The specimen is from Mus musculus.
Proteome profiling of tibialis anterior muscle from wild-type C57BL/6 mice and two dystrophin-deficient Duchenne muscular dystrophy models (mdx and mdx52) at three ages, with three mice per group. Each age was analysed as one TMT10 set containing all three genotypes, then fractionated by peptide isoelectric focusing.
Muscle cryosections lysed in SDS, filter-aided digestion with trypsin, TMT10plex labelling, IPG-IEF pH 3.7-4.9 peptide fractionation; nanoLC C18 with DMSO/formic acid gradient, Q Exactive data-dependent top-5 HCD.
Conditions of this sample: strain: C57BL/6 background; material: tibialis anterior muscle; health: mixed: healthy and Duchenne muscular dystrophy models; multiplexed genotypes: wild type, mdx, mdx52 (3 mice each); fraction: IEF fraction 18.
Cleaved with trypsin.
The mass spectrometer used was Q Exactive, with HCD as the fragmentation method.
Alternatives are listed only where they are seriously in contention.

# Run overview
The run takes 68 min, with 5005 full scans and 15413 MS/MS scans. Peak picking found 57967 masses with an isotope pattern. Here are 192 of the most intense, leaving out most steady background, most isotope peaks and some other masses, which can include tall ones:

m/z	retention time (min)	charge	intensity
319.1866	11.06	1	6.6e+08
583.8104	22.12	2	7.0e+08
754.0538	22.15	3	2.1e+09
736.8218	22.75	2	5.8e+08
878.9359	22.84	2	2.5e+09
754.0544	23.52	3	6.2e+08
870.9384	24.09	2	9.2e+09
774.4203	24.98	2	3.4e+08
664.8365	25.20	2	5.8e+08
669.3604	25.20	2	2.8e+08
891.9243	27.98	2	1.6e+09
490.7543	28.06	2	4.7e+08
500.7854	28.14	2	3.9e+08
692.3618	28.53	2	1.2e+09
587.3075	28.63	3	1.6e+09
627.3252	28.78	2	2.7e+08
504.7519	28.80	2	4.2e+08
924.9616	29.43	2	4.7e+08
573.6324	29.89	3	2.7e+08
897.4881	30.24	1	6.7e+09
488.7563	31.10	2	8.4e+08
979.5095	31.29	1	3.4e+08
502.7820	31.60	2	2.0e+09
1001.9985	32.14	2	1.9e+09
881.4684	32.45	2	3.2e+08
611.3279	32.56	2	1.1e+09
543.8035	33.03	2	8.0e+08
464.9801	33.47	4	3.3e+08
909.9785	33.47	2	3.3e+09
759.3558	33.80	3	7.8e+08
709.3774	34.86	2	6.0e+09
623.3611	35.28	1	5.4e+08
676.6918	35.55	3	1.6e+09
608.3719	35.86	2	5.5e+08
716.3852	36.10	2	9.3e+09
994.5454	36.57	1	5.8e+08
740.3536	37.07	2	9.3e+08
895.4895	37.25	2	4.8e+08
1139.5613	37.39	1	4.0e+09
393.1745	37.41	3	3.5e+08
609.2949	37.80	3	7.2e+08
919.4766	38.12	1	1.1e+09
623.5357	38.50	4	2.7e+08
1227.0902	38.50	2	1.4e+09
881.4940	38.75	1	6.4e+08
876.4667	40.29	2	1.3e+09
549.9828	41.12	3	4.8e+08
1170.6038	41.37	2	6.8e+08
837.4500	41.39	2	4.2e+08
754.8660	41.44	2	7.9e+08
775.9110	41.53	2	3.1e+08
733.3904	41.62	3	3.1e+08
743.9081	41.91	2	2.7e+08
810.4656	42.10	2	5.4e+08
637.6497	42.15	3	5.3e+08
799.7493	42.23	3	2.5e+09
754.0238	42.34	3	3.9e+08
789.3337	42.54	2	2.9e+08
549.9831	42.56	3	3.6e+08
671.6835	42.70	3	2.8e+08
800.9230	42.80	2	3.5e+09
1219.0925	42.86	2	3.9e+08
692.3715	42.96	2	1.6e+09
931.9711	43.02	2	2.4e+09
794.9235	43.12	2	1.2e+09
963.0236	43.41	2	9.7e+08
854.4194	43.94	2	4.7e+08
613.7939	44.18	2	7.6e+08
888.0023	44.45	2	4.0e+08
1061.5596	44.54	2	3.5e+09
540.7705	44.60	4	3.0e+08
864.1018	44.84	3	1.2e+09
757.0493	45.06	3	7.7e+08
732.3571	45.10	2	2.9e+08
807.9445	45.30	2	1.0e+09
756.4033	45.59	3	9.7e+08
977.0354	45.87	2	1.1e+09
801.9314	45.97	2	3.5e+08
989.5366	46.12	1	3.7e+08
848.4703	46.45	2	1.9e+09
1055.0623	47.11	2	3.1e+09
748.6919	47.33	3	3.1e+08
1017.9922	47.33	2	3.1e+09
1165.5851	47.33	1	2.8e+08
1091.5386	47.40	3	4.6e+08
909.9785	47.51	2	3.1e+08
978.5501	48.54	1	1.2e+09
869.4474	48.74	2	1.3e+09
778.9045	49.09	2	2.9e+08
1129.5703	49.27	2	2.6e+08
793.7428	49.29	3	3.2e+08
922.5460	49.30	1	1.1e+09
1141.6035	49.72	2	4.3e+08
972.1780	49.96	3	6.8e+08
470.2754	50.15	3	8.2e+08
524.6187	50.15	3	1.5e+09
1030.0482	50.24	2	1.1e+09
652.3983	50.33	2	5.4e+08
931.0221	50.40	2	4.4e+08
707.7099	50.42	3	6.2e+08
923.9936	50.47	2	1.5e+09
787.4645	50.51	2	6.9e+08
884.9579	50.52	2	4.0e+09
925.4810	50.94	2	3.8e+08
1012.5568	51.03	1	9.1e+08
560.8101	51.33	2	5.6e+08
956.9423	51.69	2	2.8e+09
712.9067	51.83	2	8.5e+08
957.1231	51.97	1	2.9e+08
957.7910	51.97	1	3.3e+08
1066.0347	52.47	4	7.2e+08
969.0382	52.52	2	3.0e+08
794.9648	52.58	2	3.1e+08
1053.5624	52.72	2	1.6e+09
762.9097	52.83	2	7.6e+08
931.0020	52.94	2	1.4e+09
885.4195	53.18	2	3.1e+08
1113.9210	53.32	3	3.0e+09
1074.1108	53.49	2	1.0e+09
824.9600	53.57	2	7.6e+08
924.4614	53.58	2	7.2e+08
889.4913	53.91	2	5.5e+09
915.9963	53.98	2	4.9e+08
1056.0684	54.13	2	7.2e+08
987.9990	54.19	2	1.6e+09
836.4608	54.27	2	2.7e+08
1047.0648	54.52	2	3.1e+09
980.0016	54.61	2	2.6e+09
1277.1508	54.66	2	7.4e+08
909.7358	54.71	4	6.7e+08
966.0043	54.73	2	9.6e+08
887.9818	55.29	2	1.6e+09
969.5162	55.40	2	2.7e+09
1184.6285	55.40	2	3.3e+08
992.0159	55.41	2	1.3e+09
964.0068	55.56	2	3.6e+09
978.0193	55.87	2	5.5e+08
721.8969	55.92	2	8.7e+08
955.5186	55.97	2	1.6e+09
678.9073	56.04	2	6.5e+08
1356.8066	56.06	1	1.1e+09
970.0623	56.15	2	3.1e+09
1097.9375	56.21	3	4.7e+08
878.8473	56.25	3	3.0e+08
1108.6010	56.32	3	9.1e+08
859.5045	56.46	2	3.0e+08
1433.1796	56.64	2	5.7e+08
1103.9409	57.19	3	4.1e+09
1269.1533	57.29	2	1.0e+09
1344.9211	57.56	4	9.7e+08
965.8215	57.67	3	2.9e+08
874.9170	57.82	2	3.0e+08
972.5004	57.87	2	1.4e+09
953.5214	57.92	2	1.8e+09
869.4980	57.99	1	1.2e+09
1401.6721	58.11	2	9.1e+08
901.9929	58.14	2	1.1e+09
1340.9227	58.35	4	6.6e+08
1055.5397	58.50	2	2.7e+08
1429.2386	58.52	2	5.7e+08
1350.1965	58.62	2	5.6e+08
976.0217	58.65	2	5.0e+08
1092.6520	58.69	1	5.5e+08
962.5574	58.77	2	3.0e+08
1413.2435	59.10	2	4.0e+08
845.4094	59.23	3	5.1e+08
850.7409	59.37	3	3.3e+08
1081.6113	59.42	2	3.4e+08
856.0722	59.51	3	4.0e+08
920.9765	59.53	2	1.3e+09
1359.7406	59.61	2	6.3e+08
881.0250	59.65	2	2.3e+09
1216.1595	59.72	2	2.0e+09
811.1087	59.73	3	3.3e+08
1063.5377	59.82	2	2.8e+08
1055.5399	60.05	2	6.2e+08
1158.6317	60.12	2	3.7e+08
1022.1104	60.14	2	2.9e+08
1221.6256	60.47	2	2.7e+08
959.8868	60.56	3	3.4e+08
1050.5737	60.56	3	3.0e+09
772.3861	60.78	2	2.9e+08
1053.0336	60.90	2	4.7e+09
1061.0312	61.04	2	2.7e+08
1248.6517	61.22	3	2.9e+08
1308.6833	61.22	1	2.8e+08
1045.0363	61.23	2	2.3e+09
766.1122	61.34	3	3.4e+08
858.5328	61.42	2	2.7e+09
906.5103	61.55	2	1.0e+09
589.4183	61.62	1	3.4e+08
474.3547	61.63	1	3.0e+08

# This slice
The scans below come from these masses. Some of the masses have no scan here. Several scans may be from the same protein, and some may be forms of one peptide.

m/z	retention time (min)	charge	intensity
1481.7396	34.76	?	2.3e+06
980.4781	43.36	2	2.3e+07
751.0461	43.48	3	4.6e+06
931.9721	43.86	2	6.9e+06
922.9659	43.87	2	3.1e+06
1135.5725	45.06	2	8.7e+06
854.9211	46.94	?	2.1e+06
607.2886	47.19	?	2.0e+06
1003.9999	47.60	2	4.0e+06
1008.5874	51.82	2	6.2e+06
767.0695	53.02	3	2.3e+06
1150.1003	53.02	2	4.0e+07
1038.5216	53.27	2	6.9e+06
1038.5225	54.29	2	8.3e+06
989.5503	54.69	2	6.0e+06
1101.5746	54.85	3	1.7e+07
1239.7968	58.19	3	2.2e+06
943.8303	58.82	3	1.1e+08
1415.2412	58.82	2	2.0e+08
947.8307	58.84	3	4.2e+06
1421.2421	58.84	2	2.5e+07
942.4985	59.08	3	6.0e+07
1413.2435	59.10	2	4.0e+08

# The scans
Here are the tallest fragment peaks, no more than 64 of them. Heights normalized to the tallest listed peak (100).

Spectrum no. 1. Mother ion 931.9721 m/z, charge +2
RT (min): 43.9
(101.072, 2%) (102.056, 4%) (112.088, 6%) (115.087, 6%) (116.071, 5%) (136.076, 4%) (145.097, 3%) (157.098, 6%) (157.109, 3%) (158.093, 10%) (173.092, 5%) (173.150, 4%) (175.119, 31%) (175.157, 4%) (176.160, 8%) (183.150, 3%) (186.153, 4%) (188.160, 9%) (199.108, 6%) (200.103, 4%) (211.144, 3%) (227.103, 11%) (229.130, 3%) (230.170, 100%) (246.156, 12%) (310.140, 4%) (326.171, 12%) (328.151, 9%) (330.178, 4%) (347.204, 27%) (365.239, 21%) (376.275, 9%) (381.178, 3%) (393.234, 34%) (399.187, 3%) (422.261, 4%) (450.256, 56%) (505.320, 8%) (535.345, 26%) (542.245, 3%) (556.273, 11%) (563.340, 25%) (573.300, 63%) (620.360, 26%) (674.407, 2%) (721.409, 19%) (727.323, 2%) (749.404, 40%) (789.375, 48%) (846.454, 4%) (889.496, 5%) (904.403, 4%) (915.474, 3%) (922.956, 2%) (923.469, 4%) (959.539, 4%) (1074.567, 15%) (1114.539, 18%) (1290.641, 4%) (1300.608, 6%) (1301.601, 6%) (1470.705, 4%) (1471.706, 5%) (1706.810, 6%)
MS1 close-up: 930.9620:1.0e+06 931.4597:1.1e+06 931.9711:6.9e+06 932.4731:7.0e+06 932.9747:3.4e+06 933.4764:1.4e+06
Best hit: [TMT6plex]-YGIGEPLDSEPETAR [99%]
From: Titin (Ttn, A2ASS6)
Ion assignments: tag ion (230.170) | y5 (573.300) | b2 (450.256) | y7 (789.375) | b5 (749.404) | b1 (393.234) | y1 (175.119) | y3 (347.204) | b4 (620.360) | a3 (535.345) | b3 (563.340) | a1 (365.239) | a5 (721.409) | y10 (1114.539) | b8 (1074.567) | y2 (246.156) | PLD internal (326.171) | EP internal (227.103) | y5-NH3 (556.273) | y1-NH3 (158.093) | PET internal (328.151) | y12 13C (1301.601) | y12 (1300.608) | EP-CO internal (199.108) | Imm-R-NH3 (112.088) | y14 13C (1471.706) | TA internal (173.092) | b10 (1290.641) | y14 (1470.705) | PET-H2O internal (310.140) | a2 (422.261) | Imm-Y (136.076) | b6 (846.454) | Imm-E (102.056) | y8 (904.403) | b7 (959.539) | y3-NH3 (330.178) | PL internal (211.144) | TA-CO internal (145.097) | y2-NH3 (229.130) | PETA internal (399.187) | PLDSE internal (542.245) | PL-CO internal (183.150) | y1-H2O (157.109)

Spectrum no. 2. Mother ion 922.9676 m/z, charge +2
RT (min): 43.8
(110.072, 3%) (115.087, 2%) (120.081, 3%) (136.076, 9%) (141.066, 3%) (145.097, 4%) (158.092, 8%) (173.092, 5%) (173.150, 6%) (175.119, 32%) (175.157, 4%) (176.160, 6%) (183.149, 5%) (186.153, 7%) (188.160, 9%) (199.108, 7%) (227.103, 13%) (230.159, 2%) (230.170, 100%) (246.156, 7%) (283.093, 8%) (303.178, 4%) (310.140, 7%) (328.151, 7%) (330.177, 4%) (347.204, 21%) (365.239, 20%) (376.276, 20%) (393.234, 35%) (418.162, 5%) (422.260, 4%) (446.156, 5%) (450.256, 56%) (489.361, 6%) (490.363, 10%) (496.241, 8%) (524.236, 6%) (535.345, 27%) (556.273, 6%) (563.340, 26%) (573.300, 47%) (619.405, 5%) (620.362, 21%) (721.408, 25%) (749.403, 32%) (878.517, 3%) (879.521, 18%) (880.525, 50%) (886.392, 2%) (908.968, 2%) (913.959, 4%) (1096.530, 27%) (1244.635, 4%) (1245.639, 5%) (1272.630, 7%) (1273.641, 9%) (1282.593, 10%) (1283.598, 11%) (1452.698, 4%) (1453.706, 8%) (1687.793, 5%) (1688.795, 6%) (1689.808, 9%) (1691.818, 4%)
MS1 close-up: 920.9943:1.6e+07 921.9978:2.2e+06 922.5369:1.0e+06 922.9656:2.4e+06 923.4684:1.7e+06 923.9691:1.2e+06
Against scan 1, this peptide measures about 18.01 Da lighter. Shared peaks include scan 1's b2, b3, b4, b5, y1, y2, y3 and y5. Moved by the same mass: scan 1's b10 to 1272.630, y8 to 886.392, y10 to 1096.530, y12 to 1282.593, y14 to 1452.698.
Best hit: [TMT6plex]-YGIGEPLD[Dehydrated]SEPETAR [60%]; else [TMT6plex]-YGIGEPLDS[Dehydrated]EPETAR [15%]; else [TMT6plex]-YGIGEPLDSE[Dehydrated]PETAR [10%]
Localization is not certain.
From: Titin (Ttn, A2ASS6)
Ion assignments, assuming the first: tag ion (230.170) | b2 (450.256) | y5 (573.300) | b1 (393.234) | b5 (749.403) | y1 (175.119) | y10 (1096.530) | a3 (535.345) | b3 (563.340) | a5 (721.408) | y3 (347.204) | b4 (620.362) | a1 (365.239) | EP internal (227.103) | y12 13C (1283.598) | y12 (1282.593) | Imm-Y (136.076) | b10 13C (1273.641) | y1-NH3 (158.092) | EP-CO internal (199.108) | b10 (1272.630) | PET-H2O internal (310.140) | PET internal (328.151) | y2 (246.156) | y5-NH3 (556.273) | PLD[Dehydrated]SE internal (524.236) | a10 13C (1245.639) | TA internal (173.092) | a10 (1244.635) | TA-CO internal (145.097) | prec-H2O(2+) (913.959) | y3-NH3 (330.177) | a2 (422.260) | y14 (1452.698) | y8 (886.392)

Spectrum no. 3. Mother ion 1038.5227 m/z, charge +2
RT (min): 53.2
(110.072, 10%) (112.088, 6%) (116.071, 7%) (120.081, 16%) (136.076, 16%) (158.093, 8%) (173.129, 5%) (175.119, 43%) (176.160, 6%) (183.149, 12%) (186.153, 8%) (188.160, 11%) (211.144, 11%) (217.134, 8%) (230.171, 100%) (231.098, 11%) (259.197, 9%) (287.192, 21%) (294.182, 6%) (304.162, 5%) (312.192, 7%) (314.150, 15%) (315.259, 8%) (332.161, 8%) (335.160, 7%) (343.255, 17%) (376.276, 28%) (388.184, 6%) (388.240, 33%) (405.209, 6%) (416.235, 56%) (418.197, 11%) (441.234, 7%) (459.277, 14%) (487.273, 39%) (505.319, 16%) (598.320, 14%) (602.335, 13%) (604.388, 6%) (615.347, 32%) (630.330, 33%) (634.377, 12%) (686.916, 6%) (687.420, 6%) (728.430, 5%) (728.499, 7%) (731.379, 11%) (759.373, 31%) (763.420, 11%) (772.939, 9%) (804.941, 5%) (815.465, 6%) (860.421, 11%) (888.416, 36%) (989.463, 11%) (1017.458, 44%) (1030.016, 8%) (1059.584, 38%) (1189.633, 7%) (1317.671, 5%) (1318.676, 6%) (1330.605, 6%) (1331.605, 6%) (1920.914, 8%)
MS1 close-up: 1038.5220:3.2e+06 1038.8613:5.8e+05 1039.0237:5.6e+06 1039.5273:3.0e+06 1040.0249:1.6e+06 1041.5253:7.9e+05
Best hit: [TMT6plex]-GEAE[Methyl]EEEPFSLPLTER [90%]
From: Titin (Ttn, A2ASS6)
Ion assignments: tag ion (230.171) | b2 (416.235) | b7 (1017.458) | y1 (175.119) | b3 (487.273) | y9 (1059.584) | b6 (888.416) | b4 (630.330) | a2 (388.240) | y5 (615.347) | b5 (759.373) | b1 (287.192) | Imm-F (120.081) | PFS-H2O internal (314.150) | a3 (459.277) | y5-NH3 (598.320) | a4 (602.335) | LP-CO internal (183.149) | TE internal (231.098) | a7 (989.463) | a5 (731.379) | LP internal (211.144) | a6 (860.421) | a1 (259.197) | y1-NH3 (158.093) | prec-NH3(2+) (1030.016) | PFS internal (332.161) | PLTE internal (441.234) | PLT internal (312.192) | y11 13C (1318.676) | y3 (405.209) | PLT-H2O internal (294.182) | b10-H2O 13C (1331.605) | y3-NH3 (388.184) | y7 (815.465) | Imm-R-NH3 (112.088) | b10-H2O (1330.605) | y2 (304.162) | y11 (1317.671) | y6 (728.430)

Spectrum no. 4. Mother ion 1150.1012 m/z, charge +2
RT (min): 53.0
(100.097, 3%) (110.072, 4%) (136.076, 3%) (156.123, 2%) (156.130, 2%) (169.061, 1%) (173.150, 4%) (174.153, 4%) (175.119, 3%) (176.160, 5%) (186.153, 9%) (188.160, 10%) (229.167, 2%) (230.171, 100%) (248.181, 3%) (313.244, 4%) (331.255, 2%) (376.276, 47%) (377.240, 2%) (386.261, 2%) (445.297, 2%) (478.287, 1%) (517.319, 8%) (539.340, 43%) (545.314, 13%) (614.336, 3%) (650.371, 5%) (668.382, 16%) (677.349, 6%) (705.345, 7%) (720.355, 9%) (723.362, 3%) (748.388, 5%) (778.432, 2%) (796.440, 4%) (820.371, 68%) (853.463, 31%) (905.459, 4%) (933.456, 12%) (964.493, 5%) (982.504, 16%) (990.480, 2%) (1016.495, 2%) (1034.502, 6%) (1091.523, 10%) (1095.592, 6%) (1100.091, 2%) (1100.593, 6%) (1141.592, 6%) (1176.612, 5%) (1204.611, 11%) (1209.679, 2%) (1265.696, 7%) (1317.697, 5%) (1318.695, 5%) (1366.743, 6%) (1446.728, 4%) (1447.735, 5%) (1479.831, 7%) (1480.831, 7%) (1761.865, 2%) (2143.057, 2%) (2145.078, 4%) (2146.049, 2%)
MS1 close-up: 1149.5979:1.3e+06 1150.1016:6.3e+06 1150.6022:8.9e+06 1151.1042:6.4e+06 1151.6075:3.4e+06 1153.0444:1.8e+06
Best hit: [TMT6plex]-SK[Succinyl]C[Carbamidomethyl]DITGLIEGQEYK[TMT6plex] [90%]
From: Titin (Ttn, A2ASS6)
Ion assignments: tag ion (230.171) | b4 (820.371) | y1 (376.276) | y2 (539.340) | y5 (853.463) | y6 (982.504) | y3 (668.382) | b2 (545.314) | b5 (933.456) | b8 (1204.611) | b7 (1091.523) | a2 (517.319) | b3 (705.345) | y11 13C (1480.831) | y9 (1265.696) | y11 (1479.831) | b6 (1034.502) | y7 (1095.592) | y10 (1366.743) | prec-NH3(2+) (1141.592) | a3 (677.349) | y3-H2O (650.371) | y6-H2O (964.493) | a8 (1176.612) | b10 13C (1447.735) | b9 13C (1318.695) | b9 (1317.697) | y4 (796.440) | a5 (905.459) | b10 (1446.728) | Imm-Y (136.076) | b6-H2O (1016.495) | y4-H2O (778.432)

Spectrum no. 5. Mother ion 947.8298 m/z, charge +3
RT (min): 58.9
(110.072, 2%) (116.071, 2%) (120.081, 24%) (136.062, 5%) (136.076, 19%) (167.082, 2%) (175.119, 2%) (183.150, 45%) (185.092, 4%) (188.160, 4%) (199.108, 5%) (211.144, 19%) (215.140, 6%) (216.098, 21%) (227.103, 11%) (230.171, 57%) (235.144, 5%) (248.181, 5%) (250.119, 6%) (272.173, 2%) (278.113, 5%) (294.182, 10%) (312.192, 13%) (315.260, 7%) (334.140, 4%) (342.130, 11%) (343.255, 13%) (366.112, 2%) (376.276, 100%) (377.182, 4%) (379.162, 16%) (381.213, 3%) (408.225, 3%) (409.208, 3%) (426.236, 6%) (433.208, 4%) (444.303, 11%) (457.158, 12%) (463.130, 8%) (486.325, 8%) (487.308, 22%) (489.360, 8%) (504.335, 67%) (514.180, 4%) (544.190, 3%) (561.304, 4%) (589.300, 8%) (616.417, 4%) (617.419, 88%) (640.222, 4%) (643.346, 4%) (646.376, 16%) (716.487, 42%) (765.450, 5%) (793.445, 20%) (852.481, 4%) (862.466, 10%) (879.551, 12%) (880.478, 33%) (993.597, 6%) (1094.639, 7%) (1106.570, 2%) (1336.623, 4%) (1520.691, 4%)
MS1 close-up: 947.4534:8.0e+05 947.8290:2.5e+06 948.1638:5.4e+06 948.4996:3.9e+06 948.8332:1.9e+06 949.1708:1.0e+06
Best hit: [TMT6plex]-LTW[Oxidation]FSPEDDGGSPITNYVIQK[TMT6plex] [90%]
From: Titin (Ttn, A2ASS6)
Ion assignments: y1 (376.276) | y3 (617.419) | y2 (504.335) | tag ion (230.171) | PI-CO internal (183.150) | y4 (716.487) | b5 (880.478) | Imm-F (120.081) | y2-NH3 (487.308) | TN internal (216.098) | b4 (793.445) | PI internal (211.144) | Imm-Y (136.076) | b3 (646.376) | TNY internal (379.162) | PIT internal (312.192) | b1 (343.255) | PEDD internal (457.158) | y5 (879.551) | PE internal (227.103) | PED internal (342.130) | b2 (444.303) | b5-H2O (862.466) | PIT-H2O internal (294.182) | y2-H2O (486.325) | PITNY internal (589.300) | y7 (1094.639) | a1 (315.260) | y6 (993.597) | IT internal (215.140) | NY-CO internal (250.119) | PITN internal (426.236) | NY internal (278.113) | a4 (765.450) | PE-CO internal (199.108) | a5 (852.481) | NYV internal (377.182) | PEDDG internal (514.180) | SP internal (185.092) | b9 (1336.623) | b7 (1106.570) | SP-H2O internal (167.082)

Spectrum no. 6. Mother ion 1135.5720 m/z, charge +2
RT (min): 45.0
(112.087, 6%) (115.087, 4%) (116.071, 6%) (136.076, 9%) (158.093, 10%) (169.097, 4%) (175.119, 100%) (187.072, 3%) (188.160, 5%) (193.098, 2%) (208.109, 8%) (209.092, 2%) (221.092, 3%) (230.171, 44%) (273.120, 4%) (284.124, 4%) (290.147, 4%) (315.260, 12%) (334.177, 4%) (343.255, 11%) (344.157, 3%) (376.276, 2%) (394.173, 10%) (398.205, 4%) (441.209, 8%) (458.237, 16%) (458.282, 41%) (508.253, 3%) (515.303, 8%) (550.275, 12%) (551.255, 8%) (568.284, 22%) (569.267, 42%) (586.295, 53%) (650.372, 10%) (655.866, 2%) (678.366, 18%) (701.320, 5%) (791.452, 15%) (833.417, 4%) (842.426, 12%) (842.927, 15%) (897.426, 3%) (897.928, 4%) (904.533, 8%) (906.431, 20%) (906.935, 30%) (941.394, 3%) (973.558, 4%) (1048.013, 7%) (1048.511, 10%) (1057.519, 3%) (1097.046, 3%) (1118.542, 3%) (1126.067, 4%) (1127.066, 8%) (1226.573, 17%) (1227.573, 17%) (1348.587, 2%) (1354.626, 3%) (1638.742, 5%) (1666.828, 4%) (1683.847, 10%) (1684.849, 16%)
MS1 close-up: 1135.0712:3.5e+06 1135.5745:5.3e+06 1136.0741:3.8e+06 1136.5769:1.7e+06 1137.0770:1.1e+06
Best hit: [TMT6plex]-IDGYIISYREEDQPADR via the M+1 peak [99%]
From: Titin (Ttn, A2ASS6)
Ion assignments: y1 (175.119) | y5 (586.295) | tag ion (230.171) | y5-NH3 (569.267) | b2 (458.282) | y15(2+) 13C (906.935) | y5-H2O (568.284) | y15(2+) (906.431) | b4 (678.366) | y4 (458.237) | b12 13C (1684.849) | b12(2+) 13C (842.927) | b5 (791.452) | b12(2+) (842.426) | a1 (315.260) | b1 (343.255) | y1-NH3 (158.093) | b12 (1683.847) | a4 (650.372) | b16(2+) 13C (1048.511) | Imm-Y (136.076) | b3 (515.303) | b6 (904.533) | y4-NH3 (441.209) | b16(2+) (1048.013) | Imm-R-NH3 (112.087) | y6 (701.320) | y2-NH3 (273.120) | y15-H2O(2+) 13C (897.928) | prec-H2O(2+) (1126.067) | GYI internal (334.177) | b7-H2O (973.558) | PAD internal (284.124) | b12-NH3 (1666.828) | y2 (290.147) | PA internal (169.097) | b12-H2O(2+) (833.417) | y8-H2O (941.394) | GY internal (221.092) | y3-NH3 (344.157) | y15-H2O(2+) (897.426) | AD internal (187.072) | GY-CO internal (193.098) | y11-NH3 (1348.587) | b9(2+) (655.866)

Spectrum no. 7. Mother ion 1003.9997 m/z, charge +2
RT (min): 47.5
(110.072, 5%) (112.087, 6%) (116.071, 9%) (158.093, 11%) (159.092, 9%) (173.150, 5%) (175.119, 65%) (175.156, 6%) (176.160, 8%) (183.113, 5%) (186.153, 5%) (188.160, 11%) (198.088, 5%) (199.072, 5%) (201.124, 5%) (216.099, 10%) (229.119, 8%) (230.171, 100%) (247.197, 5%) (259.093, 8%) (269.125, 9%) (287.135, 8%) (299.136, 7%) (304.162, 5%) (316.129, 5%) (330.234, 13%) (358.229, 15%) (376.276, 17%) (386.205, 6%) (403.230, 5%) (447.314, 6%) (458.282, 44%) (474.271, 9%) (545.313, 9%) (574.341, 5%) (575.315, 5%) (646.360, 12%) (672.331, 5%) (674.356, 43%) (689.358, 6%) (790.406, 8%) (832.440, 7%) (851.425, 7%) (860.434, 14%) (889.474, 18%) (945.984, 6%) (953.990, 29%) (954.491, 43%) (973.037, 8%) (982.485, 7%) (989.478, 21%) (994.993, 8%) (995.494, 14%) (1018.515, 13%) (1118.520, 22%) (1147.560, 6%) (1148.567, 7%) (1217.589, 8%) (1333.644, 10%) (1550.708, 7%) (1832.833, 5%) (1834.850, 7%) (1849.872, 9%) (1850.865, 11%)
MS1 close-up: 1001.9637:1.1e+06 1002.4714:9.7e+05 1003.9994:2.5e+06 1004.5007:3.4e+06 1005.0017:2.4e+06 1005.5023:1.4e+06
Best hit: [TMT6plex]-K[Succinyl]SEWEEVTNTAVER [90%]
From: Titin (Ttn, A2ASS6)
Ion assignments: tag ion (230.171) | y1 (175.119) | b1 (458.282) | b3 (674.356) | b6 (1118.520) | b5 (989.478) | y8 (889.474) | prec-H2O(2+) 13C (995.494) | b4 (860.434) | y9 (1018.515) | a3 (646.360) | y1-NH3 (158.093) | y11 (1333.644) | TN internal (216.099) | b2 (545.313) | y4 (474.271) | Imm-W (159.092) | prec-H2O(2+) (994.993) | y2-NH3 (287.135) | EV internal (229.119) | y7 (790.406) | b7 (1217.589) | EE internal (259.093) | y10 13C (1148.567) | a4 (832.440) | y10 (1147.560) | y3-NH3 (386.205) | Imm-R-NH3 (112.087) | y6 (689.358) | y2 (304.162) | VT internal (201.124) | VT-H2O internal (183.113) | y6-NH3 (672.331) | y3 (403.230) | EW internal (316.129) | y5 (575.315) | TN-H2O internal (198.088)

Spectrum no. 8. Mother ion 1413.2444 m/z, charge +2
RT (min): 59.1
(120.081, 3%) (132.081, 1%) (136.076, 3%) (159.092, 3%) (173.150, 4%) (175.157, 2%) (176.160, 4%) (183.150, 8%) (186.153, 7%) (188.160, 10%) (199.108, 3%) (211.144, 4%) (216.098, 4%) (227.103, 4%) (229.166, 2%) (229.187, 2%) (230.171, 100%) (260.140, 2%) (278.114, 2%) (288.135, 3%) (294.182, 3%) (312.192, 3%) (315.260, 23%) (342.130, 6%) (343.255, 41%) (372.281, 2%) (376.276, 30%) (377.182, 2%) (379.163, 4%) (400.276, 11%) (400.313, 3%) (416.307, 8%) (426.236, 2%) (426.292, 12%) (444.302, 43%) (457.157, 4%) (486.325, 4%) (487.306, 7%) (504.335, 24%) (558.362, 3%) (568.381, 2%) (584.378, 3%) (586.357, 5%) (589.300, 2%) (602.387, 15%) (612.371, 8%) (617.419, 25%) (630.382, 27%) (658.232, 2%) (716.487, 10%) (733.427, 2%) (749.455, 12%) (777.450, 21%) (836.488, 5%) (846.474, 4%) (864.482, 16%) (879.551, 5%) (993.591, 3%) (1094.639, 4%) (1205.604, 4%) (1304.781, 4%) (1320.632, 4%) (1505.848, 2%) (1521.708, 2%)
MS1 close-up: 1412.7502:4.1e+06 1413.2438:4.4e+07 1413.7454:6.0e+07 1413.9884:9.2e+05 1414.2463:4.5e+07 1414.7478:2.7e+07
Compared with scan 5, this peptide measures about 15.99 Da lighter. The peaks in common include scan 5's b2, y1, y2, y3, y4, y5, y6 and y7. Shifted by that mass: that scan's b3 to 630.382, b4 to 777.450, b5 to 864.482, b9 to 1320.632.
Best hit: [TMT6plex]-LTWFSPEDDGGSPITNYVIQK[TMT6plex] [99%]
From: Titin (Ttn, A2ASS6)
Ion assignments: tag ion (230.171) | b2 (444.302) | b1 (343.255) | y1 (376.276) | b3 (630.382) | y3 (617.419) | y2 (504.335) | a1 (315.260) | b4 (777.450) | b5 (864.482) | a3 (602.387) | a4 (749.455) | b2-H2O (426.292) | y4 (716.487) | b3-H2O (612.371) | PI-CO internal (183.150) | a2 (416.307) | y2-NH3 (487.306) | PED internal (342.130) | a5 (836.488) | y5 (879.551) | y2-H2O (486.325) | y9 (1304.781) | b9 (1320.632) | PE internal (227.103) | TNY internal (379.163) | y7 (1094.639) | PEDD internal (457.157) | TN internal (216.098) | PI internal (211.144) | b5-H2O (846.474) | b8 (1205.604) | PIT internal (312.192) | Imm-Y (136.076) | y6 (993.591) | PIT-H2O internal (294.182) | Imm-F (120.081) | TW internal (288.135) | PE-CO internal (199.108) | Imm-W (159.092) | PITN internal (426.236) | PITNY internal (589.300) | y12 (1505.848) | b12 (1521.708) | NYV internal (377.182) | NY internal (278.114) | TW-CO internal (260.140)

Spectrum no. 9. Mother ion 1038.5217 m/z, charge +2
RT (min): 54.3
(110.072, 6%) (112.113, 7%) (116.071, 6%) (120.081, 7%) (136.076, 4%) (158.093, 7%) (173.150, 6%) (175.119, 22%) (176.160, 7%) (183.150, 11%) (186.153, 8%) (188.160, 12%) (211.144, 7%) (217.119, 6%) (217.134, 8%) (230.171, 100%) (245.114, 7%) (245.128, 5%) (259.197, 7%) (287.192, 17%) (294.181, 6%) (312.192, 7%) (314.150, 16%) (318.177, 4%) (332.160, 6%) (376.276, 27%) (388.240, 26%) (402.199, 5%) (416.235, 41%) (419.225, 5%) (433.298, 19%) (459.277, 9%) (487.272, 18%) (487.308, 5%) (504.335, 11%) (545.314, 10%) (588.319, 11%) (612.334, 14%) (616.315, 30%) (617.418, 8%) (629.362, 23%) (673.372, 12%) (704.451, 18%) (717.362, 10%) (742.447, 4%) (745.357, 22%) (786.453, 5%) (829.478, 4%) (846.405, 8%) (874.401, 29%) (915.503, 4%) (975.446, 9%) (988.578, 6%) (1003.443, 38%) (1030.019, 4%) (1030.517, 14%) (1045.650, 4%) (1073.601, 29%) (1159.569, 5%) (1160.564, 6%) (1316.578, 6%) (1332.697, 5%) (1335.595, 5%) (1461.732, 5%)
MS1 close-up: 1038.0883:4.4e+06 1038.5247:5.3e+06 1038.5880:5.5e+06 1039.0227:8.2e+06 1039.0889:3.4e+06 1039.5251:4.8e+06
Same precursor as scan 3. A modification may sit on another residue here, which would move the fragments between the two sites. Recurring here: scan 3's b1, b2, b3 and y1.
Best hit: [TMT6plex]-GEAEEEEPFSLPLTE[Methyl]R [90%]
From: Titin (Ttn, A2ASS6)
Ion assignments: tag ion (230.171) | b2 (416.235) | b7 (1003.443) | b4 (616.315) | y9 (1073.601) | b6 (874.401) | a2 (388.240) | y5 (629.362) | y1 (175.119) | b5 (745.357) | b3 (487.272) | b1 (287.192) | PFS-H2O internal (314.150) | y5-NH3 (612.334) | LP-CO internal (183.150) | a4 (588.319) | a5 (717.362) | a7 (975.446) | a3 (459.277) | a6 (846.405) | PF-CO internal (217.134) | LP internal (211.144) | PLT internal (312.192) | a1 (259.197) | TE[Methyl] internal (245.114) | y1-NH3 (158.093) | Imm-F (120.081) | PLT-H2O internal (294.181) | b10-H2O (1316.578) | TE[Methyl]-CO internal (217.119) | PFS internal (332.160) | y3 (419.225) | y3-NH3 (402.199) | PF internal (245.128) | y7 (829.478) | y6 (742.447) | y2 (318.177)

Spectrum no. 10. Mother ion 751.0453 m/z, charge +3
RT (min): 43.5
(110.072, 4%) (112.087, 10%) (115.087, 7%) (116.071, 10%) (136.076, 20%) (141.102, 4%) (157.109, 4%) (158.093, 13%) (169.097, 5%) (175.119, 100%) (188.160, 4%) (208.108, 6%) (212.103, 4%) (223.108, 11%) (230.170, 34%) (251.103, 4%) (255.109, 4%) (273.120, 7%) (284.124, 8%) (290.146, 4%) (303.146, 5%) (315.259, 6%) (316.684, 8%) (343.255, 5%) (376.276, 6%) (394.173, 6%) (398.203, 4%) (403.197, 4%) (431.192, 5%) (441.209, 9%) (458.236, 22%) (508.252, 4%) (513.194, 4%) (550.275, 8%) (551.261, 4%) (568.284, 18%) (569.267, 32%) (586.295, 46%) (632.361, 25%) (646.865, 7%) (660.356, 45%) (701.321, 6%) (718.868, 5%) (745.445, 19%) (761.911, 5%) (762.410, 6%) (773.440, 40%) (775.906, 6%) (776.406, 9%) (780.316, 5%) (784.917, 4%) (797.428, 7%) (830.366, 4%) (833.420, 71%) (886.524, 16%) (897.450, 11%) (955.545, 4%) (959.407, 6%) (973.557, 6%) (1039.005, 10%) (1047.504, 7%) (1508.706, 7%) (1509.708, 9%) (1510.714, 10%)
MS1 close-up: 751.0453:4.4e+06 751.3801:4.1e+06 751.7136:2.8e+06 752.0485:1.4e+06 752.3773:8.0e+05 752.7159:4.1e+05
Best hit: [TMT6plex]-ID[Dehydrated]GYIISYREEDQPADR [85%]
From: Titin (Ttn, A2ASS6)
Ion assignments: y1 (175.119) | b12(2+) (833.420) | y5 (586.295) | b4 (660.356) | b5 (773.440) | tag ion (230.170) | y5-NH3 (569.267) | a4 (632.361) | y4 (458.236) | Imm-Y (136.076) | a5 (745.445) | y5-H2O (568.284) | b6 (886.524) | y1-NH3 (158.093) | b13(2+) (897.450) | SY-CO internal (223.108) | b16(2+) (1039.005) | Imm-R-NH3 (112.087) | b11(2+) 13C (776.406) | y4-NH3 (441.209) | PAD internal (284.124) | y2-NH3 (273.120) | b9(2+) (646.865) | b7 (973.557) | b11(2+) (775.906) | y8 (959.407) | a1 (315.259) | y6 (701.321) | b1 (343.255) | D[Dehydrated]GYI internal (431.192) | PA internal (169.097) | y7 (830.366) | y1-H2O (157.109) | b7-H2O (955.545) | PA-CO internal (141.102) | y2 (290.146) | SY internal (251.103)

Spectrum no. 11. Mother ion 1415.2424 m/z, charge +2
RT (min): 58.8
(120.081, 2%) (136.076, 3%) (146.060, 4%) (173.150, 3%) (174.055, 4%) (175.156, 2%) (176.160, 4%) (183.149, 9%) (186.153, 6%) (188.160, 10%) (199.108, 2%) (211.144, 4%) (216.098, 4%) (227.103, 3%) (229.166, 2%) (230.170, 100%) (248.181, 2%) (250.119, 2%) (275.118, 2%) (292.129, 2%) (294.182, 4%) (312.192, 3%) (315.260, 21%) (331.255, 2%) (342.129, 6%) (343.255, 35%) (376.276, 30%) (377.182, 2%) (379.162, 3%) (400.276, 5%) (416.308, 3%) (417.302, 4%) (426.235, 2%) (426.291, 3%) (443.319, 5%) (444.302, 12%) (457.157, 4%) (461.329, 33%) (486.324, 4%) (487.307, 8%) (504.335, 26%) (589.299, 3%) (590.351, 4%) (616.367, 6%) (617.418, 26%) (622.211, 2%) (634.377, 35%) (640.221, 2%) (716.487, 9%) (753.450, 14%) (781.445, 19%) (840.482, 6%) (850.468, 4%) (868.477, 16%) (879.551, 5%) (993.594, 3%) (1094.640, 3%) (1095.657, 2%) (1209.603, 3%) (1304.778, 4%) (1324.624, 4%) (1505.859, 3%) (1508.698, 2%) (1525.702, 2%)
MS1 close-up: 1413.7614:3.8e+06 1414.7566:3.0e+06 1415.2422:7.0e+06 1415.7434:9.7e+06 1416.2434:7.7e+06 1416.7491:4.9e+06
Compared with scan 8, this peptide measures about 4.00 Da heavier. The peaks in common include scan 8's y2, y3, y4, y5, y6, y7, y9 and y12. Shifted by that mass: that scan's b3 to 634.377, b4 to 781.445, b5 to 868.477, b8 to 1209.603, b9 to 1324.624.
Best hit: [TMT6plex]-LTW[Trp->Kynurenin]FSPEDDGGSPITNYVIQK[TMT6plex] [90%]
From: Titin (Ttn, A2ASS6)
Ion assignments: tag ion (230.170) | b3 (634.377) | b1 (343.255) | y1 (376.276) | y2 (504.335) | y3 (617.418) | a1 (315.260) | b4 (781.445) | b5 (868.477) | a4 (753.450) | b2 (444.302) | PI-CO internal (183.149) | y4 (716.487) | y2-NH3 (487.307) | a5 (840.482) | b3-H2O (616.367) | PED internal (342.129) | y5 (879.551) | y2-H2O (486.324) | PI internal (211.144) | PEDD internal (457.157) | b5-H2O (850.468) | b9 (1324.624) | TN internal (216.098) | y9 (1304.778) | PIT-H2O internal (294.182) | Imm-Y (136.076) | PE internal (227.103) | y6 (993.594) | b8 (1209.603) | b2-H2O (426.291) | a2 (416.308) | PITNY internal (589.299) | TNY internal (379.162) | PIT internal (312.192) | y12 (1505.859) | y7 (1094.640) | TW[Trp->Kynurenin] internal (292.129) | Imm-F (120.081) | PE-CO internal (199.108) | PITN internal (426.235) | b12 (1525.702) | NYV internal (377.182)

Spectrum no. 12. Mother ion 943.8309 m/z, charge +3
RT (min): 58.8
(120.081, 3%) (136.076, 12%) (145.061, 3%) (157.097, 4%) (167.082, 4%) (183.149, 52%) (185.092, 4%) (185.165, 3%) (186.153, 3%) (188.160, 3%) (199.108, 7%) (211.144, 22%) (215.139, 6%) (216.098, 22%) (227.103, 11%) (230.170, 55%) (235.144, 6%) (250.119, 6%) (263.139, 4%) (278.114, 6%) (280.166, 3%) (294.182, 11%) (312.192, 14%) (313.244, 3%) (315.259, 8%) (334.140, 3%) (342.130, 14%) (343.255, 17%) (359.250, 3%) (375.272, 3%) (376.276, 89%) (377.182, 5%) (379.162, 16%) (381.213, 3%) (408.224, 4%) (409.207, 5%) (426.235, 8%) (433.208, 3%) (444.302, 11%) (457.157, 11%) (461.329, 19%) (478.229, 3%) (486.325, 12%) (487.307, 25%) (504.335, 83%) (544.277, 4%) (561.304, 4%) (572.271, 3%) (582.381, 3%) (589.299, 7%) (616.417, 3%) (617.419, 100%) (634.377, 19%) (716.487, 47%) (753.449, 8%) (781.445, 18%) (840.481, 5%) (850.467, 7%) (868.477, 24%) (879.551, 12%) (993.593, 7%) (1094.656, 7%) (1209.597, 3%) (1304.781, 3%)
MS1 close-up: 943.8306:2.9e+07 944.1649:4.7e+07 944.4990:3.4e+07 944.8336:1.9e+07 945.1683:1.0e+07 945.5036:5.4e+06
Same neutral mass as scan 11, at another charge and at about the same time. Shared peaks include scan 11's b8, y1, y2, y3, y4, y5, y6 and y9.
Best hit: [TMT6plex]-LTW[Trp->Kynurenin]FSPEDDGGSPITNYVIQK[TMT6plex] [90%]
From: Titin (Ttn, A2ASS6)
Ion assignments: y3 (617.419) | y1 (376.276) | y2 (504.335) | tag ion (230.170) | PI-CO internal (183.149) | y4 (716.487) | y2-NH3 (487.307) | b5 (868.477) | TN internal (216.098) | PI internal (211.144) | b3 (634.377) | b4 (781.445) | b1 (343.255) | TNY internal (379.162) | PED internal (342.130) | PIT internal (312.192) | Imm-Y (136.076) | y5 (879.551) | y2-H2O (486.325) | PE internal (227.103) | PIT-H2O internal (294.182) | b2 (444.302) | PEDD internal (457.157) | a1 (315.259) | a4 (753.449) | PITN internal (426.235) | b5-H2O (850.467) | PITNY internal (589.299) | y6 (993.593) | PE-CO internal (199.108) | YV-CO internal (235.144) | NY internal (278.114) | NY-CO internal (250.119) | IT internal (215.139) | a5 (840.481) | NYV internal (377.182) | YV internal (263.139) | SP-H2O internal (167.082) | SP-CO internal (157.097) | SP internal (185.092) | b8 (1209.597) | TNYV internal (478.229) | Imm-F (120.081) | y1-NH3 (359.250) | GS internal (145.061) | y9 (1304.781)

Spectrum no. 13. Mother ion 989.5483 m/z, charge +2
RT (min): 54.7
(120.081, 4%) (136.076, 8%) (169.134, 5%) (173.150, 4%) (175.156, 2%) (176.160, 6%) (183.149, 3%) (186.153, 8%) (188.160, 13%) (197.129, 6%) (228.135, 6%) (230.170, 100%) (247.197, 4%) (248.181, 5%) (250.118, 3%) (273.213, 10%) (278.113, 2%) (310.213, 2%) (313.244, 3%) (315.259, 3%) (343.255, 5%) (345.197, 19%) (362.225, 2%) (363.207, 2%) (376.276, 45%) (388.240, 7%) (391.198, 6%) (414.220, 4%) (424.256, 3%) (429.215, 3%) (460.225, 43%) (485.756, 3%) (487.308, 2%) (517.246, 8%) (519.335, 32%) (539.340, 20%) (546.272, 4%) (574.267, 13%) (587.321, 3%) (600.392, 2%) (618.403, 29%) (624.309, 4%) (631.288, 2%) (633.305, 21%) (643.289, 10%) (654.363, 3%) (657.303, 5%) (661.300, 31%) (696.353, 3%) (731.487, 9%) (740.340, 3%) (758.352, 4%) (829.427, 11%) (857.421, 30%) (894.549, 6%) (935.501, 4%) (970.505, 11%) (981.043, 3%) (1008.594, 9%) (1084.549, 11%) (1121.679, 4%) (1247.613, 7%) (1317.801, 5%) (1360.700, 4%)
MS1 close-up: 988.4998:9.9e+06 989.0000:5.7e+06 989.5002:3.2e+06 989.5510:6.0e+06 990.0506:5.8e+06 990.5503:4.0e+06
Best hit: [TMT6plex]-DDGGSPVINYIVE[Methyl]K[TMT6plex] [90%]
From: Titin (Ttn, A2ASS6)
Ion assignments: tag ion (230.170) | y1 (376.276) | b2 (460.225) | y2 (519.335) | b5 (661.300) | b7 (857.421) | y3 (618.403) | a5 (633.305) | b1 (345.197) | b4 (574.267) | b8 (970.505) | a7 (829.427) | b9 (1084.549) | b5-H2O (643.289) | y4 (731.487) | y6 (1008.594) | Imm-Y (136.076) | b3 (517.246) | b10 (1247.613) | IN internal (228.135) | y5 (894.549) | PV internal (197.129) | INY internal (391.198) | PV-CO internal (169.134) | y9 (1317.801) | b6 (758.352) | y7 (1121.679) | b11 (1360.700) | a4 (546.272) | b6-H2O (740.340) | prec-NH3(2+) (981.043) | PVIN internal (424.256) | NY-CO internal (250.118) | PVINY internal (587.321) | PVI internal (310.213) | NY internal (278.113) | y3-H2O (600.392)

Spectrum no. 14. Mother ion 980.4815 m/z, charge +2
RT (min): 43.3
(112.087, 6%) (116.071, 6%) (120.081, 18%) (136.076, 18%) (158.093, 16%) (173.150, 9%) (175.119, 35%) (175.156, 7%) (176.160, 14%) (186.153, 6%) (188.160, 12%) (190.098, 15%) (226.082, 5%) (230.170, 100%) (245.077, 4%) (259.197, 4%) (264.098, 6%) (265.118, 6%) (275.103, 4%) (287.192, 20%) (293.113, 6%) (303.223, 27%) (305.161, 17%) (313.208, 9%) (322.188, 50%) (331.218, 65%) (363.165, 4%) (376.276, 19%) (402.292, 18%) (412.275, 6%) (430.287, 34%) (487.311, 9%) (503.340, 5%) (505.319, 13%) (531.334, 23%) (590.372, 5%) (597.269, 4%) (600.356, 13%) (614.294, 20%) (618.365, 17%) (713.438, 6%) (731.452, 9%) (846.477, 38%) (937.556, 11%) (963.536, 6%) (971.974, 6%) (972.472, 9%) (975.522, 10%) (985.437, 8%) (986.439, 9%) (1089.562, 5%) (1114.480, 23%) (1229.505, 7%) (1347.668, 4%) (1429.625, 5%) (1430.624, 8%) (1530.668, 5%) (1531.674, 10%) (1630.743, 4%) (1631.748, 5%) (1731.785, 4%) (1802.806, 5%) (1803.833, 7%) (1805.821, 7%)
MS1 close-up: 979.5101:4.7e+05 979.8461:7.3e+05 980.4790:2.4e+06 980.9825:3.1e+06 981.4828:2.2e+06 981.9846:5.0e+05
Best hit: [TMT6plex]-TVTSLDENQEYEFR [99%]
From: Titin (Ttn, A2ASS6)
Ion assignments: tag ion (230.170) | b1 (331.218) | y2 (322.188) | b6 (846.477) | y1 (175.119) | b2 (430.287) | a1 (303.223) | b3 (531.334) | y8 (1114.480) | y4 (614.294) | Imm-F (120.081) | Imm-Y (136.076) | a2 (402.292) | y2-NH3 (305.161) | b4 (618.365) | y1-NH3 (158.093) | b4-H2O (600.356) | b7 (975.522) | b5 (731.452) | y7 13C (986.439) | prec-NH3(2+) 13C (972.472) | y7 (985.437) | y11 13C (1430.624) | y9 (1229.505) | prec-NH3(2+) (971.974) | EY-CO internal (265.118) | b2-H2O (412.275) | Imm-R-NH3 (112.087) | b5-H2O (713.438) | EY internal (293.113) | b8 (1089.562) | a4 (590.372) | y11 (1429.625) | y12 (1530.668) | a3 (503.340) | y4-NH3 (597.269) | DE internal (245.077) | EY-H2O internal (275.103)

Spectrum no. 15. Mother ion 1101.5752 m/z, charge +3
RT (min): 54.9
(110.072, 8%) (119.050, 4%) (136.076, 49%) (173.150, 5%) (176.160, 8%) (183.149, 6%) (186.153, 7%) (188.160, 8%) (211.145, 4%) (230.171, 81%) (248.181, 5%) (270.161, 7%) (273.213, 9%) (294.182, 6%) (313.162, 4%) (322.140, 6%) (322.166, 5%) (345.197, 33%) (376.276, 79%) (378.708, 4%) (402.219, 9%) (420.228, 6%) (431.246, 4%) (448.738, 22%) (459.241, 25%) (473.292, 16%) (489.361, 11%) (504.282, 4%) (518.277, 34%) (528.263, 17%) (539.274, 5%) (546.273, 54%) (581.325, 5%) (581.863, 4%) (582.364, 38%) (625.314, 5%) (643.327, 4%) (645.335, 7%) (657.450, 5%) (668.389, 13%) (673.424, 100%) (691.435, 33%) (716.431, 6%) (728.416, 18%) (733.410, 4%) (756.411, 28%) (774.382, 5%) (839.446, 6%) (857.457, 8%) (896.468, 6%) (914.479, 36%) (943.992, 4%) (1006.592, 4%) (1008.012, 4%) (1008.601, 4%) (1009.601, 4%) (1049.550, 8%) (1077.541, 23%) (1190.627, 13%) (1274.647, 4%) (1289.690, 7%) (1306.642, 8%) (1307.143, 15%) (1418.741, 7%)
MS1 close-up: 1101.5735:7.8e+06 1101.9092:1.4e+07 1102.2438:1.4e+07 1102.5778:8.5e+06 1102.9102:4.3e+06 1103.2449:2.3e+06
Best hit: [TMT6plex]-DGGSPITGYLVEYQEEGDK[TMT6plex]DW[Oxidation]IK[TMT6plex] [90%]
From: Titin (Ttn, A2ASS6)
Ion assignments: y3-H2O (673.424) | tag ion (230.171) | y1 (376.276) | b4 (546.273) | Imm-Y (136.076) | y5(2+) (582.364) | b8 (914.479) | a4 (518.277) | b1 (345.197) | y3 (691.435) | b6 (756.411) | b3 (459.241) | b9 (1077.541) | a6 (728.416) | b4-H2O (528.263) | DK[TMT6plex] internal (473.292) | b20(2+) 13C (1307.143) | y7(2+) (668.389) | b10 (1190.627) | y2 (489.361) | b2 (402.219) | a9 (1049.550) | b20(2+) (1306.642) | b7 (857.457) | b11 (1289.690) | b12 (1418.741) | b7-H2O (839.446) | b8-H2O (896.468) | TGY internal (322.140) | PI-CO internal (183.149) | b5-H2O (625.314) | b5 (643.327) | a3 (431.246) | PI internal (211.145)

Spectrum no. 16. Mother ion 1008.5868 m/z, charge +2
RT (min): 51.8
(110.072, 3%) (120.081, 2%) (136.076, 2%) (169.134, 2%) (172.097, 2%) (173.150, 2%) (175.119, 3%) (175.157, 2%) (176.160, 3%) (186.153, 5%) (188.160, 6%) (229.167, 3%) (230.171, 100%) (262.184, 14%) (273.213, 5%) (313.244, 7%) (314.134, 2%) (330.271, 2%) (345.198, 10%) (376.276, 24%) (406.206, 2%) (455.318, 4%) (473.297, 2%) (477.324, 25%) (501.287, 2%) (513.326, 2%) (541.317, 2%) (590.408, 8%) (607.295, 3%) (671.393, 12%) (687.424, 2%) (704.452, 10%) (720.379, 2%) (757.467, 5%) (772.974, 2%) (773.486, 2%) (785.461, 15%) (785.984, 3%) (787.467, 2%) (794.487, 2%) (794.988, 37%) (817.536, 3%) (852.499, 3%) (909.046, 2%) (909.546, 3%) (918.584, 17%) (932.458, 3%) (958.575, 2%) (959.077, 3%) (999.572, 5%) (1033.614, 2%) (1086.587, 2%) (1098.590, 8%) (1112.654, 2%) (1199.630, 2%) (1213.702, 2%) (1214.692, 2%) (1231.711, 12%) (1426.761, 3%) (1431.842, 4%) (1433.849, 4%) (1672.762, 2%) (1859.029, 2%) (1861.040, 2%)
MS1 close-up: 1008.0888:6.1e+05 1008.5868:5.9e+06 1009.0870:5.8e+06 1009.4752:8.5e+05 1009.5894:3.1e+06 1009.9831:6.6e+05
Best hit: [TMT6plex]-VIDK[Succinyl]PTDTLNITK[TMT6plex] [90%]
From: Titin (Ttn, A2ASS6)
Ion assignments: tag ion (230.171) | y2 (477.324) | y1 (376.276) | y6 (918.584) | b4 (785.461) | y9 (1231.711) | y4 (704.452) | y3 (590.408) | b7 (1098.590) | prec-H2O(2+) (999.572) | a4 (757.467) | y5 (817.536) | b10 (1426.761) | y4-NH3 (687.424) | PTD internal (314.134) | y7 (1033.614) | b8 (1199.630) | y9-NH3 (1214.692) | y9-H2O (1213.702)

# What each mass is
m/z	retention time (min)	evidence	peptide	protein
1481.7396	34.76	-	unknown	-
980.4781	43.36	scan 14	[TMT6plex]-TVTSLDENQEYEFR	Ttn
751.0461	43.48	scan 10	[TMT6plex]-ID[Dehydrated]GYIISYREEDQPADR	Ttn
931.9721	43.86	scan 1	[TMT6plex]-YGIGEPLDSEPETAR	Ttn
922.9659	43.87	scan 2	[TMT6plex]-YGIGEPLD[Dehydrated]SEPETAR (site uncertain)	Ttn
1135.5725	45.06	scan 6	[TMT6plex]-IDGYIISYREEDQPADR via the M+1 peak	Ttn
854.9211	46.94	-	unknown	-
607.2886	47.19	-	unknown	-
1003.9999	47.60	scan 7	[TMT6plex]-K[Succinyl]SEWEEVTNTAVER	Ttn
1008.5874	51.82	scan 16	[TMT6plex]-VIDK[Succinyl]PTDTLNITK[TMT6plex]	Ttn
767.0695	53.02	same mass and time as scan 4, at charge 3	[TMT6plex]-SK[Succinyl]C[Carbamidomethyl]DITGLIEGQEYK[TMT6plex]	Ttn
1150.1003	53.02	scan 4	[TMT6plex]-SK[Succinyl]C[Carbamidomethyl]DITGLIEGQEYK[TMT6plex]	Ttn
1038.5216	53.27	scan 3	[TMT6plex]-GEAE[Methyl]EEEPFSLPLTER	Ttn
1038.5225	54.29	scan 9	[TMT6plex]-GEAEEEEPFSLPLTE[Methyl]R	Ttn
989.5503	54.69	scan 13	[TMT6plex]-DDGGSPVINYIVE[Methyl]K[TMT6plex]	Ttn
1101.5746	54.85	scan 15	[TMT6plex]-DGGSPITGYLVEYQEEGDK[TMT6plex]DW[Oxidation]IK[TMT6plex]	Ttn
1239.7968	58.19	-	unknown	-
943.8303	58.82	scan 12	[TMT6plex]-LTW[Trp->Kynurenin]FSPEDDGGSPITNYVIQK[TMT6plex]	Ttn
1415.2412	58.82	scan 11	[TMT6plex]-LTW[Trp->Kynurenin]FSPEDDGGSPITNYVIQK[TMT6plex]	Ttn
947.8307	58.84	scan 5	[TMT6plex]-LTW[Oxidation]FSPEDDGGSPITNYVIQK[TMT6plex]	Ttn
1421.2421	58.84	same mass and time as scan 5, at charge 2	[TMT6plex]-LTW[Oxidation]FSPEDDGGSPITNYVIQK[TMT6plex]	Ttn
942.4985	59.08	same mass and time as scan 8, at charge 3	[TMT6plex]-LTWFSPEDDGGSPITNYVIQK[TMT6plex]	Ttn
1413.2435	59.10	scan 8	[TMT6plex]-LTWFSPEDDGGSPITNYVIQK[TMT6plex]	Ttn

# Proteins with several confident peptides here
- Scans 1, 2, 3, 4, 5, 6, 7, 8, 9, 10, 11, 12, 13, 14, 15 and 16: 10 peptides of Titin (Ttn, A2ASS6). These scans cover residues 16527-16542, 17041-17055, 17227-17239, 17332-17345, 18086-18100, 18424-18444, 19225-19247, 19419-19432, 20352-20365 and 20619-20635 of its 35213 residues.